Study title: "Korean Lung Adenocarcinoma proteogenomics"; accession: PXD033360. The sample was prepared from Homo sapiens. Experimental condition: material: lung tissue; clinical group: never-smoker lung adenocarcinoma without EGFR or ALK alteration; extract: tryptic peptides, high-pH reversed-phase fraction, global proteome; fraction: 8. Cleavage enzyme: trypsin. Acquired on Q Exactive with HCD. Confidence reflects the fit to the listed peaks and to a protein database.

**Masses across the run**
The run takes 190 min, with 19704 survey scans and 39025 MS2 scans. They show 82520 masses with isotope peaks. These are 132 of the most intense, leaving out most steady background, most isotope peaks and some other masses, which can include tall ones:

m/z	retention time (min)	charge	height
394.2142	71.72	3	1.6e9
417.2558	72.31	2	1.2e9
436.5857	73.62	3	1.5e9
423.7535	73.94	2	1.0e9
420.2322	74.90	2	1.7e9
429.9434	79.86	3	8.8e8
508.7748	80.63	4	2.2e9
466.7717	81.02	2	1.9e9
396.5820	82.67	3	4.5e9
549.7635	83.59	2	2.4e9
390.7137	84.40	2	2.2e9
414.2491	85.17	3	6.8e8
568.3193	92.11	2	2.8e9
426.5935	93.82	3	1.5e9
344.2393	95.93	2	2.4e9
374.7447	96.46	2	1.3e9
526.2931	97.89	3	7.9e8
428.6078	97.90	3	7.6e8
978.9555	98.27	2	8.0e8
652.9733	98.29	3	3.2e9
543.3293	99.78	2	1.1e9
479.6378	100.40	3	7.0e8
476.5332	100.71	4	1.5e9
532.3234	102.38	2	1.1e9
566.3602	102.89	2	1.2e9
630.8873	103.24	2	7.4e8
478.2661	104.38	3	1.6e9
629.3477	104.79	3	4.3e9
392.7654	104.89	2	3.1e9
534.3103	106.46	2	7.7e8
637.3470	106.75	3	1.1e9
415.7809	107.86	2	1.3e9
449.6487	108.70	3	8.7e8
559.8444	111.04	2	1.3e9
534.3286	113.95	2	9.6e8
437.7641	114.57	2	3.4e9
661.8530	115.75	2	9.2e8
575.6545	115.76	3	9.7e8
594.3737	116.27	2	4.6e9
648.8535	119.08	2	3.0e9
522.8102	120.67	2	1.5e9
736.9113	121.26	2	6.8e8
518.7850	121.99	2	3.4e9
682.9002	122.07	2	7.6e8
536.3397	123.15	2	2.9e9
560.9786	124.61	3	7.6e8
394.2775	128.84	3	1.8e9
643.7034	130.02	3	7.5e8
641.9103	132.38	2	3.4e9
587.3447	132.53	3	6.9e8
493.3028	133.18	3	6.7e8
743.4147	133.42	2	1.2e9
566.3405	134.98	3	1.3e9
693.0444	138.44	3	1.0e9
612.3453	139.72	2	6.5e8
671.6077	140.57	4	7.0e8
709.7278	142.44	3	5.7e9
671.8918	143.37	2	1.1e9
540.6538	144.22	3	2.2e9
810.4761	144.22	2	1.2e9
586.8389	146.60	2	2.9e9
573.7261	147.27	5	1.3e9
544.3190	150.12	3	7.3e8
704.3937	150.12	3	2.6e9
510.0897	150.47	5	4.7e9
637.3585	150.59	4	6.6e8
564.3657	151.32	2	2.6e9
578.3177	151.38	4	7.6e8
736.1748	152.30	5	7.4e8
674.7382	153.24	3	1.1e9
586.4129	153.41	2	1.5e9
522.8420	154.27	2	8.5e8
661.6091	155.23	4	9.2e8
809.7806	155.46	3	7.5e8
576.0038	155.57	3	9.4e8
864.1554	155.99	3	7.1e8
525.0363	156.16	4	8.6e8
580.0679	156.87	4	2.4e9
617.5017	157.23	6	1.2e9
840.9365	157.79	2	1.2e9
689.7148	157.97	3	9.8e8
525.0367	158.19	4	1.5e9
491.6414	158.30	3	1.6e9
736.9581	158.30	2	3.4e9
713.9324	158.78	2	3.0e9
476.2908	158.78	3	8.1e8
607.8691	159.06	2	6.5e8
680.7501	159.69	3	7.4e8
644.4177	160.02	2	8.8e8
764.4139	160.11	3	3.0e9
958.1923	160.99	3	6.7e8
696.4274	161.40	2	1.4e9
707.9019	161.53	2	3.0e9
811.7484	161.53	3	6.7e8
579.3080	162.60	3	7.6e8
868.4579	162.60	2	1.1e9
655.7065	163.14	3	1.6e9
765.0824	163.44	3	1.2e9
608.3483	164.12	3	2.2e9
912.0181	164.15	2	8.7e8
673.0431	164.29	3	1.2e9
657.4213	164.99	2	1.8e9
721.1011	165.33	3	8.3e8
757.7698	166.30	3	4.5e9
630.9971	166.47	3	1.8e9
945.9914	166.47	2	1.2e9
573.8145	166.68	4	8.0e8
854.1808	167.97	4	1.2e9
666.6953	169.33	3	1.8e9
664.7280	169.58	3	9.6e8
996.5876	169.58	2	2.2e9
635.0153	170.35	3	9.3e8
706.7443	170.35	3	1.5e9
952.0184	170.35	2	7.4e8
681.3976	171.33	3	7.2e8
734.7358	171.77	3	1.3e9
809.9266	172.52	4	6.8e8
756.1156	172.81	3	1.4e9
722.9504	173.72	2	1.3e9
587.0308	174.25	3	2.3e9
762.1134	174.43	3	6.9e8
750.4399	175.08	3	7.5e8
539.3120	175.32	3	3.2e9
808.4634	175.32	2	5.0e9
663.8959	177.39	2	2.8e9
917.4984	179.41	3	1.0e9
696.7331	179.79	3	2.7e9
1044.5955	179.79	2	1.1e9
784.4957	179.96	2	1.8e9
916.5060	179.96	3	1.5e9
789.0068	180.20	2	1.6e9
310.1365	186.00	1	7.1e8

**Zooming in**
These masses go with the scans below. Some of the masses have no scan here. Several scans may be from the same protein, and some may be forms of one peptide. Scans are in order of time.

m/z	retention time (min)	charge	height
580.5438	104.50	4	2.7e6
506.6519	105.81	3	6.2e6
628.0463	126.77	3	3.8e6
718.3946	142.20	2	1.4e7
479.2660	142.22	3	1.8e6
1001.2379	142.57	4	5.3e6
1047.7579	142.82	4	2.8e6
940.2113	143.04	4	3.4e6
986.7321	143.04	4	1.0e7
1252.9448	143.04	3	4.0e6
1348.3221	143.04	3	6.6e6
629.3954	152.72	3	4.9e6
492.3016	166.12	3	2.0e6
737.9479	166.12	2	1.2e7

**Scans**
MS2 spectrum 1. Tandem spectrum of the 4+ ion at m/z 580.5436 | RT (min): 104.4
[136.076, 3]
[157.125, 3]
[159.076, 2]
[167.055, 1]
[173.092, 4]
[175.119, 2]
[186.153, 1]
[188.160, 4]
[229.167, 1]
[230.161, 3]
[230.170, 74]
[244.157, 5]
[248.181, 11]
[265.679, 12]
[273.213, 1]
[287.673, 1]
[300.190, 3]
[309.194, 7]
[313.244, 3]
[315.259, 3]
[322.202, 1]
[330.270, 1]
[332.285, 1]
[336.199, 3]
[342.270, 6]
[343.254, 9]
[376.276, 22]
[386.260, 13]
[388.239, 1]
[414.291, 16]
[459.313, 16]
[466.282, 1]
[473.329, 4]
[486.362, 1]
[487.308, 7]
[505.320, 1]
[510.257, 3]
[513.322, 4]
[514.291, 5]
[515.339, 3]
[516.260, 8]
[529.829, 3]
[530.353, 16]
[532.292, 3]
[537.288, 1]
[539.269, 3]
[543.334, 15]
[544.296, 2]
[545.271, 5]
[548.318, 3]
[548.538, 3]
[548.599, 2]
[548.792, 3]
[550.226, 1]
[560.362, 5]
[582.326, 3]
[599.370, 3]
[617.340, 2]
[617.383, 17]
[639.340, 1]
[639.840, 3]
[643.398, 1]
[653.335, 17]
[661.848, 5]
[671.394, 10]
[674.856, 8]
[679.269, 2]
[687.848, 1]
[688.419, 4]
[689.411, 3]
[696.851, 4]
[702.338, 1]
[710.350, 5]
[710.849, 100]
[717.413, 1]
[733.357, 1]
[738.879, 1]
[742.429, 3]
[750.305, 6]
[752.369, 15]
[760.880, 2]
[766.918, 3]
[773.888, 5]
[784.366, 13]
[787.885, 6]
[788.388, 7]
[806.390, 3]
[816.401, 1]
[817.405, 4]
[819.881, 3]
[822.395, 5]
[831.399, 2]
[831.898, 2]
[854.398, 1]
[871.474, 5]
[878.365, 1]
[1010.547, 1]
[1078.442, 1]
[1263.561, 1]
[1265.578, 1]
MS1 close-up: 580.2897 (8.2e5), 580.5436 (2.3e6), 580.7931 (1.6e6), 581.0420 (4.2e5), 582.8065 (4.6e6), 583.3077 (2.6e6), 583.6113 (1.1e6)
Annotated peaks:
376.276	y1 +K(tmt)
343.254	b1 +(tmt)-L
414.291	b2 +A
543.334	b3 +E
671.394	b4 +Q
742.429	b5 +A
871.474	b6 +E
514.291	b7 2+ +R
653.335	b9 2+ +YD
710.849	b10 2+ +D
784.366	b11 2+ +M(ox)
819.881	b12 2+ +A
459.313	y2-CH4SO
530.353	y3-CH4SO
617.383	y4-CH4SO
688.419	y5-CH4SO
1010.547	b7-NH3
702.338	b10-NH3 2+
854.398	b13-H2O 2+
315.259	a1
515.339	a3
643.398	a4
550.226	int. RYDD
136.076	imm Y
230.170	intact tag
Candidate peptides:
- (tmt)-LAEQAERYDDM(ox)ASAM(ox)K(tmt) [fairly high]

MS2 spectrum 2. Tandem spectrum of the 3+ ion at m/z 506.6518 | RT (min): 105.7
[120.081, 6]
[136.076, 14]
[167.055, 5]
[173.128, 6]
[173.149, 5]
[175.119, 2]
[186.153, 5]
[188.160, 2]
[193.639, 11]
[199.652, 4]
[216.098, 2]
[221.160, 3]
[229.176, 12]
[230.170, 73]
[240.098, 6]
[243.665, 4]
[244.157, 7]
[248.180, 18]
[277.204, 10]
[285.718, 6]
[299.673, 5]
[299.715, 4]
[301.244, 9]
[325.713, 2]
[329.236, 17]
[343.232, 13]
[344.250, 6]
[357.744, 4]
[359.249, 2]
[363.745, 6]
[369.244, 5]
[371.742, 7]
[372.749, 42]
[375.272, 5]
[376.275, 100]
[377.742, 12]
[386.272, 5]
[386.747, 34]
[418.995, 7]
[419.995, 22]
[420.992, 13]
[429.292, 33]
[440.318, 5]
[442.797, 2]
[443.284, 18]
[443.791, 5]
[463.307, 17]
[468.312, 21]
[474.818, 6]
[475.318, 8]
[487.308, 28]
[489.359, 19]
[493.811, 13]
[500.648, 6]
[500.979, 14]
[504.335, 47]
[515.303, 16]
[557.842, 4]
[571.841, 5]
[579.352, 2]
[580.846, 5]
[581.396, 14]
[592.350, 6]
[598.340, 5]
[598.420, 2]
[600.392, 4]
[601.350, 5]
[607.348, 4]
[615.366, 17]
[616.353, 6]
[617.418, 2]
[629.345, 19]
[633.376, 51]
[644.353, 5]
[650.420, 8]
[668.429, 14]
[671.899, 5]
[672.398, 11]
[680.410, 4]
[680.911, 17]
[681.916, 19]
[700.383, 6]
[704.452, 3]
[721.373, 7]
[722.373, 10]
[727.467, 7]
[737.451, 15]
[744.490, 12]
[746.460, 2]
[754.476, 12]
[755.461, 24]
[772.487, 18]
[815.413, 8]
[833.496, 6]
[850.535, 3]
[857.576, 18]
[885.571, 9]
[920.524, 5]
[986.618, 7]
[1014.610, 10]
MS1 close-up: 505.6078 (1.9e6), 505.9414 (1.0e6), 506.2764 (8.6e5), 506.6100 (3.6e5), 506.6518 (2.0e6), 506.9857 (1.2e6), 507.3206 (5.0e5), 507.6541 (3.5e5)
Annotated peaks:
376.275	y1 +K(tmt)
504.335	y2 +Q
633.376	y3 +E
746.460	y4 +I
833.496	y5 +S
920.524	y6 +S
386.272	b1 +(tmt)-R
193.639	b1 2+
598.420	b3 +VL
299.715	b3 2+
343.232	b4 2+ +S
772.487	b5 +S
386.747	b5 2+
885.571	b6 +I
1014.610	b7 +E
571.841	b8 2+ +Q
359.249	y1-NH3
487.308	y2-NH3
244.157	y2-NH3 2+
615.366	y3-H2O
616.353	y3-NH3
557.842	y8-H2O 2+
468.312	b2-NH3
581.396	b3-NH3
668.429	b4-NH3
754.476	b5-H2O
755.461	b5-NH3
377.742	b5-H2O 2+
744.490	a5
857.576	a6
986.618	a7
500.648	prec-H2O 3+
500.979	prec-NH3 3+
230.170	intact tag
Candidate peptides:
- (tmt)-RVLSSIEQK(tmt) [low]
- (tmt)-RVISSIEQK(tmt) [low]
The I/L forms fit the peaks equally well.

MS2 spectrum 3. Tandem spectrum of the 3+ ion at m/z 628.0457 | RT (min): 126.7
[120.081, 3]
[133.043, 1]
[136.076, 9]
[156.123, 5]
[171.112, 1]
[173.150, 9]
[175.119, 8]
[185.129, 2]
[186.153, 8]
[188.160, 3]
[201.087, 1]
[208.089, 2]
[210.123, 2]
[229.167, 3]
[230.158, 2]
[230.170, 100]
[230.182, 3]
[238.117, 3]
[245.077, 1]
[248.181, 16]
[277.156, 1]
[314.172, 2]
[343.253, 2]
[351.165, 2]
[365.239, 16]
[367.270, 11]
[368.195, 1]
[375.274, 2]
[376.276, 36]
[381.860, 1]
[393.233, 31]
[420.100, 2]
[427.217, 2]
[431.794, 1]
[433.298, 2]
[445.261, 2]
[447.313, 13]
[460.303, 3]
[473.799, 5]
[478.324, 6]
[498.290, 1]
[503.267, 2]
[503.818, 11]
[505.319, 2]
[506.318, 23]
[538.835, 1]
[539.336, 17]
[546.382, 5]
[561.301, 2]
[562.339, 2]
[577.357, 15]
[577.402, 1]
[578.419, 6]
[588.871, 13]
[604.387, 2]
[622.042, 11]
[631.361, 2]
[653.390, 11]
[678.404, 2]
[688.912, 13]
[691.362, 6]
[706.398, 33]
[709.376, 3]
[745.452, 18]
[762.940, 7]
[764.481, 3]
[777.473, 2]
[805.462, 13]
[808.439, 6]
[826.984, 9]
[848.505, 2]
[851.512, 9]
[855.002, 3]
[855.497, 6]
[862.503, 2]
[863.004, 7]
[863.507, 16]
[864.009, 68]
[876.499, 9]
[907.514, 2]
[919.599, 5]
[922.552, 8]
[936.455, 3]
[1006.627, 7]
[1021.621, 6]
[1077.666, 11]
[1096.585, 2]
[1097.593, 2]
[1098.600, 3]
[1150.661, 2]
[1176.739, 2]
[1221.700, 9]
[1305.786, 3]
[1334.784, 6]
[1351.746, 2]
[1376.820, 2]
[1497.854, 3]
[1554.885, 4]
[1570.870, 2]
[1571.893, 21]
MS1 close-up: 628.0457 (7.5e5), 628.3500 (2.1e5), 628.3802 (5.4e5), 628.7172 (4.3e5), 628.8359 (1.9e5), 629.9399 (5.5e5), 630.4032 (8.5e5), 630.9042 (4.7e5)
Annotated peaks:
376.276	y1 +K(tmt)
367.270	y2 2+ +K(tmt)
431.794	y3 2+ +E
919.599	y4 +G
460.303	y4 2+
1006.627	y5 +S
503.818	y5 2+
1077.666	y6 +A
539.336	y6 2+
1176.739	y7 +V
588.871	y7 2+
1305.786	y8 +E
653.390	y8 2+
1376.820	y9 +A
688.912	y9 2+
745.452	y10 2+ +L
393.233	b1 +(tmt)-Y
506.318	b2 +L
577.357	b3 +A
706.398	b4 +E
805.462	b5 +V
876.499	b6 +A
365.239	a1
478.324	a2
678.404	a4
777.473	a5
848.505	a6
622.042	prec-H2O 3+
171.112	int. VA
185.129	int. LA
201.087	int. AE
314.172	int. LAE
631.361	int. SGEK(tmt)
136.076	imm Y
230.170	intact tag
Candidate peptides:
- (tmt)-YLAEVASGEK(tmt)K(tmt) [high]

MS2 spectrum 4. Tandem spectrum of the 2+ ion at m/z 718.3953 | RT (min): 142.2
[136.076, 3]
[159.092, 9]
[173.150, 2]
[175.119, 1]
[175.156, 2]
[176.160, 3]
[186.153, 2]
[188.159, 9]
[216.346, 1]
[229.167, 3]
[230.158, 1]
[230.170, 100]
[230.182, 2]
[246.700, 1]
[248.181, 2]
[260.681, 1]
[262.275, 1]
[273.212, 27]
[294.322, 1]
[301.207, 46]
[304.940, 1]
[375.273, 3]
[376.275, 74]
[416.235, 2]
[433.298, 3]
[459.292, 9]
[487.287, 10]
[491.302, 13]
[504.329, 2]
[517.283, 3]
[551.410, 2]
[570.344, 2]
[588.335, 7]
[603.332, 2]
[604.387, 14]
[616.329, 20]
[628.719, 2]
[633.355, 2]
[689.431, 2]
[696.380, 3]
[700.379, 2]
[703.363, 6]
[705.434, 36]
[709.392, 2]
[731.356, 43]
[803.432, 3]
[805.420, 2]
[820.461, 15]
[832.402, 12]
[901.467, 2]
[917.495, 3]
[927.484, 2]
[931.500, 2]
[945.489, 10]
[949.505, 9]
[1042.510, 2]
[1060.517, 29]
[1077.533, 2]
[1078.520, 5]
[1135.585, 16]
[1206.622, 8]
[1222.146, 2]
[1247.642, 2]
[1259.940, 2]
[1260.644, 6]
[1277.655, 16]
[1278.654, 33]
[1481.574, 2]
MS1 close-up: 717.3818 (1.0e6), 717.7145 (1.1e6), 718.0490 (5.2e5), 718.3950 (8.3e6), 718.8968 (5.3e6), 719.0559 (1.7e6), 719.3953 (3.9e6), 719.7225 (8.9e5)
Annotated peaks:
376.275	y1 +K(tmt)
491.302	y2 +D
604.387	y3 +L
705.434	y4 +T
820.461	y5 +D
949.505	y6 +E
1135.585	y7 +W
301.207	b1 +(tmt)-A
487.287	b2 +W
616.329	b3 +E
731.356	b4 +D
832.402	b5 +T
945.489	b6 +L
1060.517	b7 +D
803.432	y5-NH3
931.500	y6-H2O
927.484	b6-H2O
1042.510	b7-H2O
273.212	a1
459.292	a2
588.335	a3
703.363	a4
917.495	a6
709.392	prec-H2O 2+
159.092	imm W
230.170	intact tag
Candidate peptides:
- (tmt)-AWEDTLDK(tmt) [high]

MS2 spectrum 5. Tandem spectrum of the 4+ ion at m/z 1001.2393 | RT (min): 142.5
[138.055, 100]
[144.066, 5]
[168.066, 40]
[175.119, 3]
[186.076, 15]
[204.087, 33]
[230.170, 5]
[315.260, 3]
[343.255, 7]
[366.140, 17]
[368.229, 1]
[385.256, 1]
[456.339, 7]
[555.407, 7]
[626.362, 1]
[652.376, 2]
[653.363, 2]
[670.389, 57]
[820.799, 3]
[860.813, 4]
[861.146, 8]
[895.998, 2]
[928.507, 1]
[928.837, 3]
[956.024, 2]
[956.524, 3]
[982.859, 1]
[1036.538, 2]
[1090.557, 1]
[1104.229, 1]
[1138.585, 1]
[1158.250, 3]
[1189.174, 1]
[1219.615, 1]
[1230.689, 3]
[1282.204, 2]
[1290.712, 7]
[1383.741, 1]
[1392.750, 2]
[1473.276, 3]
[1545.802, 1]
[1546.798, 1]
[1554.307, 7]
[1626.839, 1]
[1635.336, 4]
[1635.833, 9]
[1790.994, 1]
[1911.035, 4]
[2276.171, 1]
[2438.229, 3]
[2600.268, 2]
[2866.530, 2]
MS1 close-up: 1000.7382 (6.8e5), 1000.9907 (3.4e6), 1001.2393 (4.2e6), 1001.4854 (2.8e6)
Annotated peaks:
175.119	y1 +R
385.256	y3 +PL
670.389	y6 +PTS
343.255	b1 +(tmt)-I
456.339	b2 +I
555.407	b3 +V
368.229	y3-NH3
652.376	y6-H2O
653.363	y6-NH3
315.260	a1
138.055	oxonium HexNAc fragment
144.066	oxonium HexNAc fragment
168.066	oxonium HexNAc-2H2O
186.076	oxonium HexNAc-H2O
204.087	oxonium HexNAc
366.140	oxonium HexHexNAc
860.813	Y1 3+
928.507	Y2 3+
1036.538	Y4 3+
1090.557	Y5 3+
1189.174	Y0 2+
1290.712	Y1 2+
1473.276	Y3 2+
1554.307	Y4 2+
1635.336	Y5 2+
230.170	intact tag
861.146	Y1 3+ isotope
928.837	Y2 3+ isotope
1635.833	Y5 2+ isotope
Candidate peptides:
- (tmt)-IIVPLNNREN(HexNAc4Hex5)ISDPTSPLR picked at isotope +2 [fairly high]

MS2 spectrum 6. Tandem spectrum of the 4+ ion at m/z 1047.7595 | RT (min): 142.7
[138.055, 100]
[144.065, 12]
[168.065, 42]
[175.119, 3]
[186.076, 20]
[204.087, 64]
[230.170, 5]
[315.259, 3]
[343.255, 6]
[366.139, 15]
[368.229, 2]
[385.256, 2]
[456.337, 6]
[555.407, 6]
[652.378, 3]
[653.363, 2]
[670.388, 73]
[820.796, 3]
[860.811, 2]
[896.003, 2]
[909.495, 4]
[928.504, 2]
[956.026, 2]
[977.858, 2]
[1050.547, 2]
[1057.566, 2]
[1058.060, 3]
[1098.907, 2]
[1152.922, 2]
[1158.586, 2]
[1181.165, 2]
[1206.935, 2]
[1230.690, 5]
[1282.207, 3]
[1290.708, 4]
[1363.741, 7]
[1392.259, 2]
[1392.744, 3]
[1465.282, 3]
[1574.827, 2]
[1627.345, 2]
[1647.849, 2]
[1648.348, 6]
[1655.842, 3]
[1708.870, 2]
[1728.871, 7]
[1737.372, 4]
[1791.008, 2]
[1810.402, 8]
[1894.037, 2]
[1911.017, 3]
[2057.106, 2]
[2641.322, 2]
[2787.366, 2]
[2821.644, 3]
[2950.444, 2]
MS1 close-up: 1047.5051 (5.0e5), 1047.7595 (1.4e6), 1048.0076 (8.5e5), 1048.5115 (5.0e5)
Annotated peaks:
175.119	y1 +R
385.256	y3 +PL
670.388	y6 +PTS
343.255	b1 +(tmt)-I
456.337	b2 +I
555.407	b3 +V
368.229	y3-NH3
652.378	y6-H2O
653.363	y6-NH3
1708.870	y15-NH3
315.259	a1
138.055	oxonium HexNAc fragment
144.065	oxonium HexNAc fragment
168.065	oxonium HexNAc-2H2O
186.076	oxonium HexNAc-H2O
204.087	oxonium HexNAc
366.139	oxonium HexHexNAc
860.811	Y1 3+
909.495	Y1+Fuc 3+
928.504	Y2 3+
1290.708	Y1 2+
1363.741	Y1+Fuc 2+
1392.259	Y2 2+
1465.282	Y2+Fuc 2+
230.170	intact tag
Candidate peptides:
- (tmt)-IIVPLNNREN(HexNAc5Hex4Fuc1)ISDPTSPLR picked at isotope +1 [fairly high]

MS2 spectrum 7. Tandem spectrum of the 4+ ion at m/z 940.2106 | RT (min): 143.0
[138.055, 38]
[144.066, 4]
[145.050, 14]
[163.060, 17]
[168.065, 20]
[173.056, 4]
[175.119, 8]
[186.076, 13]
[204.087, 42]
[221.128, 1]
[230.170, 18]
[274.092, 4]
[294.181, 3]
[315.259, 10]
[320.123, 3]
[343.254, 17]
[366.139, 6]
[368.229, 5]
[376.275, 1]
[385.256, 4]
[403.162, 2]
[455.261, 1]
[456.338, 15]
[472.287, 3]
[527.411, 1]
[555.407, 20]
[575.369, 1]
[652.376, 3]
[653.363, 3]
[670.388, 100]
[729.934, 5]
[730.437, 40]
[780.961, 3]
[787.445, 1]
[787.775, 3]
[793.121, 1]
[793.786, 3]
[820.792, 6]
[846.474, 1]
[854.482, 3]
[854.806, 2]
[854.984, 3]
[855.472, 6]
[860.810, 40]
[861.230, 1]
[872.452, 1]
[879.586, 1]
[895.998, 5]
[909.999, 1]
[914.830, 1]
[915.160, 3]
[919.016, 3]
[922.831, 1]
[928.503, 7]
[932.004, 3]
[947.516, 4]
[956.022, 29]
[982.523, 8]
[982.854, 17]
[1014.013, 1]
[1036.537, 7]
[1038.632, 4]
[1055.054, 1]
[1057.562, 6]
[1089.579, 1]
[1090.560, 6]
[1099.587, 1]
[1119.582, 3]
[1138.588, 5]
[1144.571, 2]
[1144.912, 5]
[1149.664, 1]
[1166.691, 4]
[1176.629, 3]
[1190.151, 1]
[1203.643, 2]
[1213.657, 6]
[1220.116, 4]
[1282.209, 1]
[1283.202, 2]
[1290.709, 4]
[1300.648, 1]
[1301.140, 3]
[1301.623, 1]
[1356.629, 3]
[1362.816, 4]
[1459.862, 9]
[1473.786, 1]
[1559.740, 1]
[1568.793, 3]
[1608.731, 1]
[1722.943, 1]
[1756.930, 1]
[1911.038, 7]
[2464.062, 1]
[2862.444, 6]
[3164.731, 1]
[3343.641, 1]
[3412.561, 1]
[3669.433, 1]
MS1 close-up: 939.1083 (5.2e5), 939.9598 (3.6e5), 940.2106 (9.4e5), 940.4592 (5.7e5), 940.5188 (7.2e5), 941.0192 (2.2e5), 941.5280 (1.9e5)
Annotated peaks:
175.119	y1 +R
385.256	y3 +PL
472.287	y4 +S
670.388	y6 +PT
872.452	y8 +SD
343.254	b1 +(tmt)-I
456.338	b2 +I
555.407	b3 +V
879.586	b6 +PLN
575.369	b8 2+ +NR
854.482	b13 2+
368.229	y3-NH3
455.261	y4-NH3
652.376	y6-H2O
653.363	y6-NH3
315.259	a1
527.411	a3
138.055	oxonium HexNAc fragment
144.066	oxonium HexNAc fragment
168.065	oxonium HexNAc-2H2O
186.076	oxonium HexNAc-H2O
204.087	oxonium HexNAc
366.139	oxonium HexHexNAc
793.121	Y0 3+
860.810	Y1 3+
928.503	Y2 3+
982.523	Y3 3+
1036.537	Y4 3+
1090.560	Y5 3+
1290.709	Y1 2+
230.170	intact tag
854.984	b13 2+ isotope
982.854	Y3 3+ isotope
Candidate peptides:
- (tmt)-IIVPLNNREN(HexNAc2Hex6)ISDPTSPLR picked at isotope +2 [fairly high]

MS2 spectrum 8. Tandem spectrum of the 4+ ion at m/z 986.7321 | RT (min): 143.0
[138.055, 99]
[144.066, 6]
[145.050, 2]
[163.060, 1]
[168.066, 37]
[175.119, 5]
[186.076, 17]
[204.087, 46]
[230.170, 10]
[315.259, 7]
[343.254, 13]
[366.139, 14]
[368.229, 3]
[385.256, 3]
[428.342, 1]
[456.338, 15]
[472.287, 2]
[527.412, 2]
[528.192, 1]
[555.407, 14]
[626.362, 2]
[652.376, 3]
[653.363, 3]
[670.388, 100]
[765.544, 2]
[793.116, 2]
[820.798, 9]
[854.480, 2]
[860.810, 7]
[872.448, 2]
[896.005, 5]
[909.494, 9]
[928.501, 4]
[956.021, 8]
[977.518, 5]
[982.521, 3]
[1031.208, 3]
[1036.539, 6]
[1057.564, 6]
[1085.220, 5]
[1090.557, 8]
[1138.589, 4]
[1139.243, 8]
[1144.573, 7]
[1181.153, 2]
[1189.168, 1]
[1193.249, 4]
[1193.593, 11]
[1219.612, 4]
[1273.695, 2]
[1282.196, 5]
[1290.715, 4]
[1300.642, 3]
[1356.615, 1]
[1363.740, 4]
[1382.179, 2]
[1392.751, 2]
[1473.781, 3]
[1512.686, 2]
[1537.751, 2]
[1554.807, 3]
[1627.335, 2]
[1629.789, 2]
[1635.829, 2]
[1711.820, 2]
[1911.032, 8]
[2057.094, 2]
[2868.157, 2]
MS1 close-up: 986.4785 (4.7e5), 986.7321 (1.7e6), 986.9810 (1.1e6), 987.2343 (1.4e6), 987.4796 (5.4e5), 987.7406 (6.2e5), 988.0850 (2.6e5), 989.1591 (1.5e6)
Annotated peaks:
175.119	y1 +R
385.256	y3 +PL
472.287	y4 +S
670.388	y6 +PT
872.448	y8 +SD
343.254	b1 +(tmt)-I
456.338	b2 +I
555.407	b3 +V
765.544	b5 +PL
854.480	b13 2+
368.229	y3-NH3
652.376	y6-H2O
653.363	y6-NH3
315.259	a1
428.342	a2
527.412	a3
138.055	oxonium HexNAc fragment
144.066	oxonium HexNAc fragment
168.066	oxonium HexNAc-2H2O
186.076	oxonium HexNAc-H2O
204.087	oxonium HexNAc
366.139	oxonium HexHexNAc
528.192	oxonium Hex2HexNAc
793.116	Y0 3+
860.810	Y1 3+
909.494	Y1+Fuc 3+
928.501	Y2 3+
982.521	Y3 3+
1036.539	Y4 3+
1090.557	Y5 3+
1189.168	Y0 2+
1290.715	Y1 2+
1363.740	Y1+Fuc 2+
230.170	intact tag
Candidate peptides:
- (tmt)-IIVPLNNREN(HexNAc3Hex5Fuc1)ISDPTSPLR picked at isotope +1 [fairly high]

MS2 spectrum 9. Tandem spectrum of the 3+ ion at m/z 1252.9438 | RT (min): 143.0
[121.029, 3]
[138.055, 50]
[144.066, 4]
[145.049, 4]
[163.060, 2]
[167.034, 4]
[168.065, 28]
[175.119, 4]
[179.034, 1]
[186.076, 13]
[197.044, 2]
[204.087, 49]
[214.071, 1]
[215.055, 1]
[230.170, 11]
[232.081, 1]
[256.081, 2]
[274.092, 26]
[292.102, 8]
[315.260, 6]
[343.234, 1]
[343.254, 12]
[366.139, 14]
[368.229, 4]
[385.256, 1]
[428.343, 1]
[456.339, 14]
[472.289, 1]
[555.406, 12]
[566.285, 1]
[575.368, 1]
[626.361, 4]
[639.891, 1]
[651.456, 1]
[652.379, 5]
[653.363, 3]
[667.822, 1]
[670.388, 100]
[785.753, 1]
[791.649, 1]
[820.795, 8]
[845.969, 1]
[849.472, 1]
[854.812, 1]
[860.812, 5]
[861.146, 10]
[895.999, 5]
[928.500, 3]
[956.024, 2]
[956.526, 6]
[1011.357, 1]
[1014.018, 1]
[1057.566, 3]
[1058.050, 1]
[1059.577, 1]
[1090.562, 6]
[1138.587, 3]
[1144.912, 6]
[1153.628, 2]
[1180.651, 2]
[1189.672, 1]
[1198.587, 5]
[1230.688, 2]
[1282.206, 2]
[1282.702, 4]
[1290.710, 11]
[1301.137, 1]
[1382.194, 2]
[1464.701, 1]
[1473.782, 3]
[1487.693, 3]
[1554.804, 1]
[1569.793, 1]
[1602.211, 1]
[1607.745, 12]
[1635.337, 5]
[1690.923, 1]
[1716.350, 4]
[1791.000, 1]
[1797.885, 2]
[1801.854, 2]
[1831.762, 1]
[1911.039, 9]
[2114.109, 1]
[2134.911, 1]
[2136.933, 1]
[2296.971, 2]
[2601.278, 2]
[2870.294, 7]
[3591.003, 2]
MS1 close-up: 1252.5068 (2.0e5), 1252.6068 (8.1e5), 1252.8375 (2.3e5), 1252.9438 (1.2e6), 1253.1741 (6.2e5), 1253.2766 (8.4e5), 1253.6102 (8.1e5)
Annotated peaks:
175.119	y1 +R
385.256	y3 +PL
472.289	y4 +S
670.388	y6 +PT
343.254	b1 +(tmt)-I
456.339	b2 +I
555.406	b3 +V
575.368	b8 2+
639.891	b9 2+ +E
368.229	y3-NH3
652.379	y6-H2O
653.363	y6-NH3
1690.923	b13-NH3
845.969	b13-NH3 2+
315.260	a1
428.343	a2
138.055	oxonium HexNAc fragment
144.066	oxonium HexNAc fragment
168.065	oxonium HexNAc-2H2O
186.076	oxonium HexNAc-H2O
204.087	oxonium HexNAc
366.139	oxonium HexHexNAc
860.812	Y1 3+
928.500	Y2 3+
1090.562	Y5 3+
1290.710	Y1 2+
1635.337	Y5 2+
230.170	intact tag
861.146	Y1 3+ isotope
Candidate peptides:
- (tmt)-IIVPLNNRENISDPTSPLR carrying about 1378 Da of N-glycan of unsettled composition, taking the precursor as the M+1 isotope peak [fairly high]

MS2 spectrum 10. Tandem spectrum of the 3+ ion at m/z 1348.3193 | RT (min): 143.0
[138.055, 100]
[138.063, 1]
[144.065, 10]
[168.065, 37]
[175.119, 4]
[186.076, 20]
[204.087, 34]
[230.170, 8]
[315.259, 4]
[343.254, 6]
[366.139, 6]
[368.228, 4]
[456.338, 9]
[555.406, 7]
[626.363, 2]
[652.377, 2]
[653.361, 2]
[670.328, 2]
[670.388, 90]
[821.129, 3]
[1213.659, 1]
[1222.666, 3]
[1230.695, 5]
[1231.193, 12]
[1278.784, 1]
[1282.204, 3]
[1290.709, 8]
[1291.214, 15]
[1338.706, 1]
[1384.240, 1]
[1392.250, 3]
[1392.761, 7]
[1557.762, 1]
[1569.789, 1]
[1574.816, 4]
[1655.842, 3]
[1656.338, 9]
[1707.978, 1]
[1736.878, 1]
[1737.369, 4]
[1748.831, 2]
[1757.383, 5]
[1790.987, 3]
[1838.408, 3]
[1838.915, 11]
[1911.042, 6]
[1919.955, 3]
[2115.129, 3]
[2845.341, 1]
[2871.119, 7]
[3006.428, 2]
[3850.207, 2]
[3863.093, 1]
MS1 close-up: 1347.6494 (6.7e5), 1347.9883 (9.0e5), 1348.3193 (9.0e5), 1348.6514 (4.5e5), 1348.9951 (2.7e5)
Annotated peaks:
175.119	y1 +R
670.388	y6
343.254	b1 +(tmt)-I
456.338	b2 +I
555.406	b3 +V
1278.784	b9
368.228	y3-NH3
652.377	y6-H2O
653.361	y6-NH3
315.259	a1
138.055	oxonium HexNAc fragment
144.065	oxonium HexNAc fragment
168.065	oxonium HexNAc-2H2O
186.076	oxonium HexNAc-H2O
204.087	oxonium HexNAc
366.139	oxonium HexHexNAc
1290.709	Y1 2+
1392.250	Y2 2+
230.170	intact tag
1291.214	Y1 2+ isotope
1392.761	Y2 2+ isotope
Candidate peptides:
- (tmt)-IIVPLNNREN(HexNAc5Hex4)ISDPTSPLR picked at isotope +2 [fairly high]

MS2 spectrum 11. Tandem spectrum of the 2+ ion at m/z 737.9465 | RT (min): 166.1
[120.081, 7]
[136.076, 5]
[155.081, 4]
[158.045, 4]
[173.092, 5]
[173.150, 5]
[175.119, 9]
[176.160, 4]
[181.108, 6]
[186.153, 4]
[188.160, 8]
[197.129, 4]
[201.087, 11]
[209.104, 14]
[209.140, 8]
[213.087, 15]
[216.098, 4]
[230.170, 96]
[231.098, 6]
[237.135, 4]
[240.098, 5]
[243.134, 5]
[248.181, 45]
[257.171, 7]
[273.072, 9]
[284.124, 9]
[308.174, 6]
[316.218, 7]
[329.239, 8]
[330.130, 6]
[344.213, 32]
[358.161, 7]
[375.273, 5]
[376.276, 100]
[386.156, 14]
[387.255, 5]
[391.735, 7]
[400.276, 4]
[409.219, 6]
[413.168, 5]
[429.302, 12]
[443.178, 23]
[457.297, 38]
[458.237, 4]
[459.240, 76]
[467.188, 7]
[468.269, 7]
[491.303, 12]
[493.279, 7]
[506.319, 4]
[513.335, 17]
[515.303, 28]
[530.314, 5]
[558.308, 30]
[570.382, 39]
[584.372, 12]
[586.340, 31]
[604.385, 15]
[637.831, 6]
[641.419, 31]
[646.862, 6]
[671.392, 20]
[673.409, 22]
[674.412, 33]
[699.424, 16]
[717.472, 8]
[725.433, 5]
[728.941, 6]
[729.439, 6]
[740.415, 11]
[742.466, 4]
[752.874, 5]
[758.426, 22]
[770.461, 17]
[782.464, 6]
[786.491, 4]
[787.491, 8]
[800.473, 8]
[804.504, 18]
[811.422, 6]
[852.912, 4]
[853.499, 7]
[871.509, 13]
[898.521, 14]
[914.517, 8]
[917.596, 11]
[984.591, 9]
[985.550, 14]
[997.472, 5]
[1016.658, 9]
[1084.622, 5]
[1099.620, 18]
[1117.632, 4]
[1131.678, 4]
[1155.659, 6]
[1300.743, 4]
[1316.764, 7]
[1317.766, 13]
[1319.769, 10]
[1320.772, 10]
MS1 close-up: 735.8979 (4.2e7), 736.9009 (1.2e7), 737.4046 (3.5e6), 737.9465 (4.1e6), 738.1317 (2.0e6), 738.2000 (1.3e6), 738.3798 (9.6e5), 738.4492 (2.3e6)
Annotated peaks:
376.276	y1 +K(tmt)
491.303	y2 +D
604.385	y3 +L
717.472	y4 +L
804.504	y5 +S
917.596	y6 +L
1016.658	y7 +V
1131.678	y8 +D
344.213	b1 +(tmt)-N
459.240	b2 +D
558.308	b3 +V
671.392	b4 +L
758.426	b5 +S
871.509	b6 +L
984.591	b7 +L
1099.620	b8 +D
786.491	y5-H2O
740.415	b5-H2O
853.499	b6-H2O
316.218	a1
530.314	a3
728.941	prec-H2O 2+
729.439	prec-NH3 2+
230.170	intact tag
Candidate peptides:
- (tmt)-NDVLSLLDK(tmt) [high]

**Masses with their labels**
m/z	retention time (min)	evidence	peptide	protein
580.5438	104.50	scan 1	(tmt)-LAEQAERYDDM(ox)ASAM(ox)K(tmt)	YWHAH
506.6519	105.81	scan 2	(tmt)-RVLSSIEQK(tmt) (I or L uncertain)	YWHAH (or a close relative)
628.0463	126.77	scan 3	(tmt)-YLAEVASGEK(tmt)K(tmt)	YWHAH
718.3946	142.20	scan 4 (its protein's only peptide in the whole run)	(tmt)-AWEDTLDK(tmt)	ECM1 (rests on one peptide)
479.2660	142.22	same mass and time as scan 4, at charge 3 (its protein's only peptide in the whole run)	(tmt)-AWEDTLDK(tmt)	ECM1 (rests on one peptide)
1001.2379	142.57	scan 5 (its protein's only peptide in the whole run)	(tmt)-IIVPLNNREN(HexNAc4Hex5)ISDPTSPLR picked at isotope +2	JCHAIN (rests on one peptide)
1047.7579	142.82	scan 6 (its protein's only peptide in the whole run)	(tmt)-IIVPLNNREN(HexNAc5Hex4Fuc1)ISDPTSPLR picked at isotope +1	JCHAIN (rests on one peptide)
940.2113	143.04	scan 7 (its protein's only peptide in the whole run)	(tmt)-IIVPLNNREN(HexNAc2Hex6)ISDPTSPLR picked at isotope +2	JCHAIN (rests on one peptide)
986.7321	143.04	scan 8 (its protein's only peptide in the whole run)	(tmt)-IIVPLNNREN(HexNAc3Hex5Fuc1)ISDPTSPLR picked at isotope +1	JCHAIN (rests on one peptide)
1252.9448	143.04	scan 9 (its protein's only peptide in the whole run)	(tmt)-IIVPLNNRENISDPTSPLR carrying about 1378 Da of N-glycan of unsettled composition, taking the precursor as the M+1 isotope peak	JCHAIN (rests on one peptide)
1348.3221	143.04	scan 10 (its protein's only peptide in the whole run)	(tmt)-IIVPLNNREN(HexNAc5Hex4)ISDPTSPLR picked at isotope +2	JCHAIN (rests on one peptide)
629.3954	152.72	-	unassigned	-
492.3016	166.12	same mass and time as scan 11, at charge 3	(tmt)-NDVLSLLDK(tmt)	YWHAH
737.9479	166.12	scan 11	(tmt)-NDVLSLLDK(tmt)	YWHAH

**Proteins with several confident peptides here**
- Scans 1, 2, 3 and 11: 4 peptides of 14-3-3 protein eta (YWHAH, Q04917). These scans cover residues 13-28, 61-69, 98-106 and 133-143 of its 246 residues. 1 of the peptides could also come from a close relative.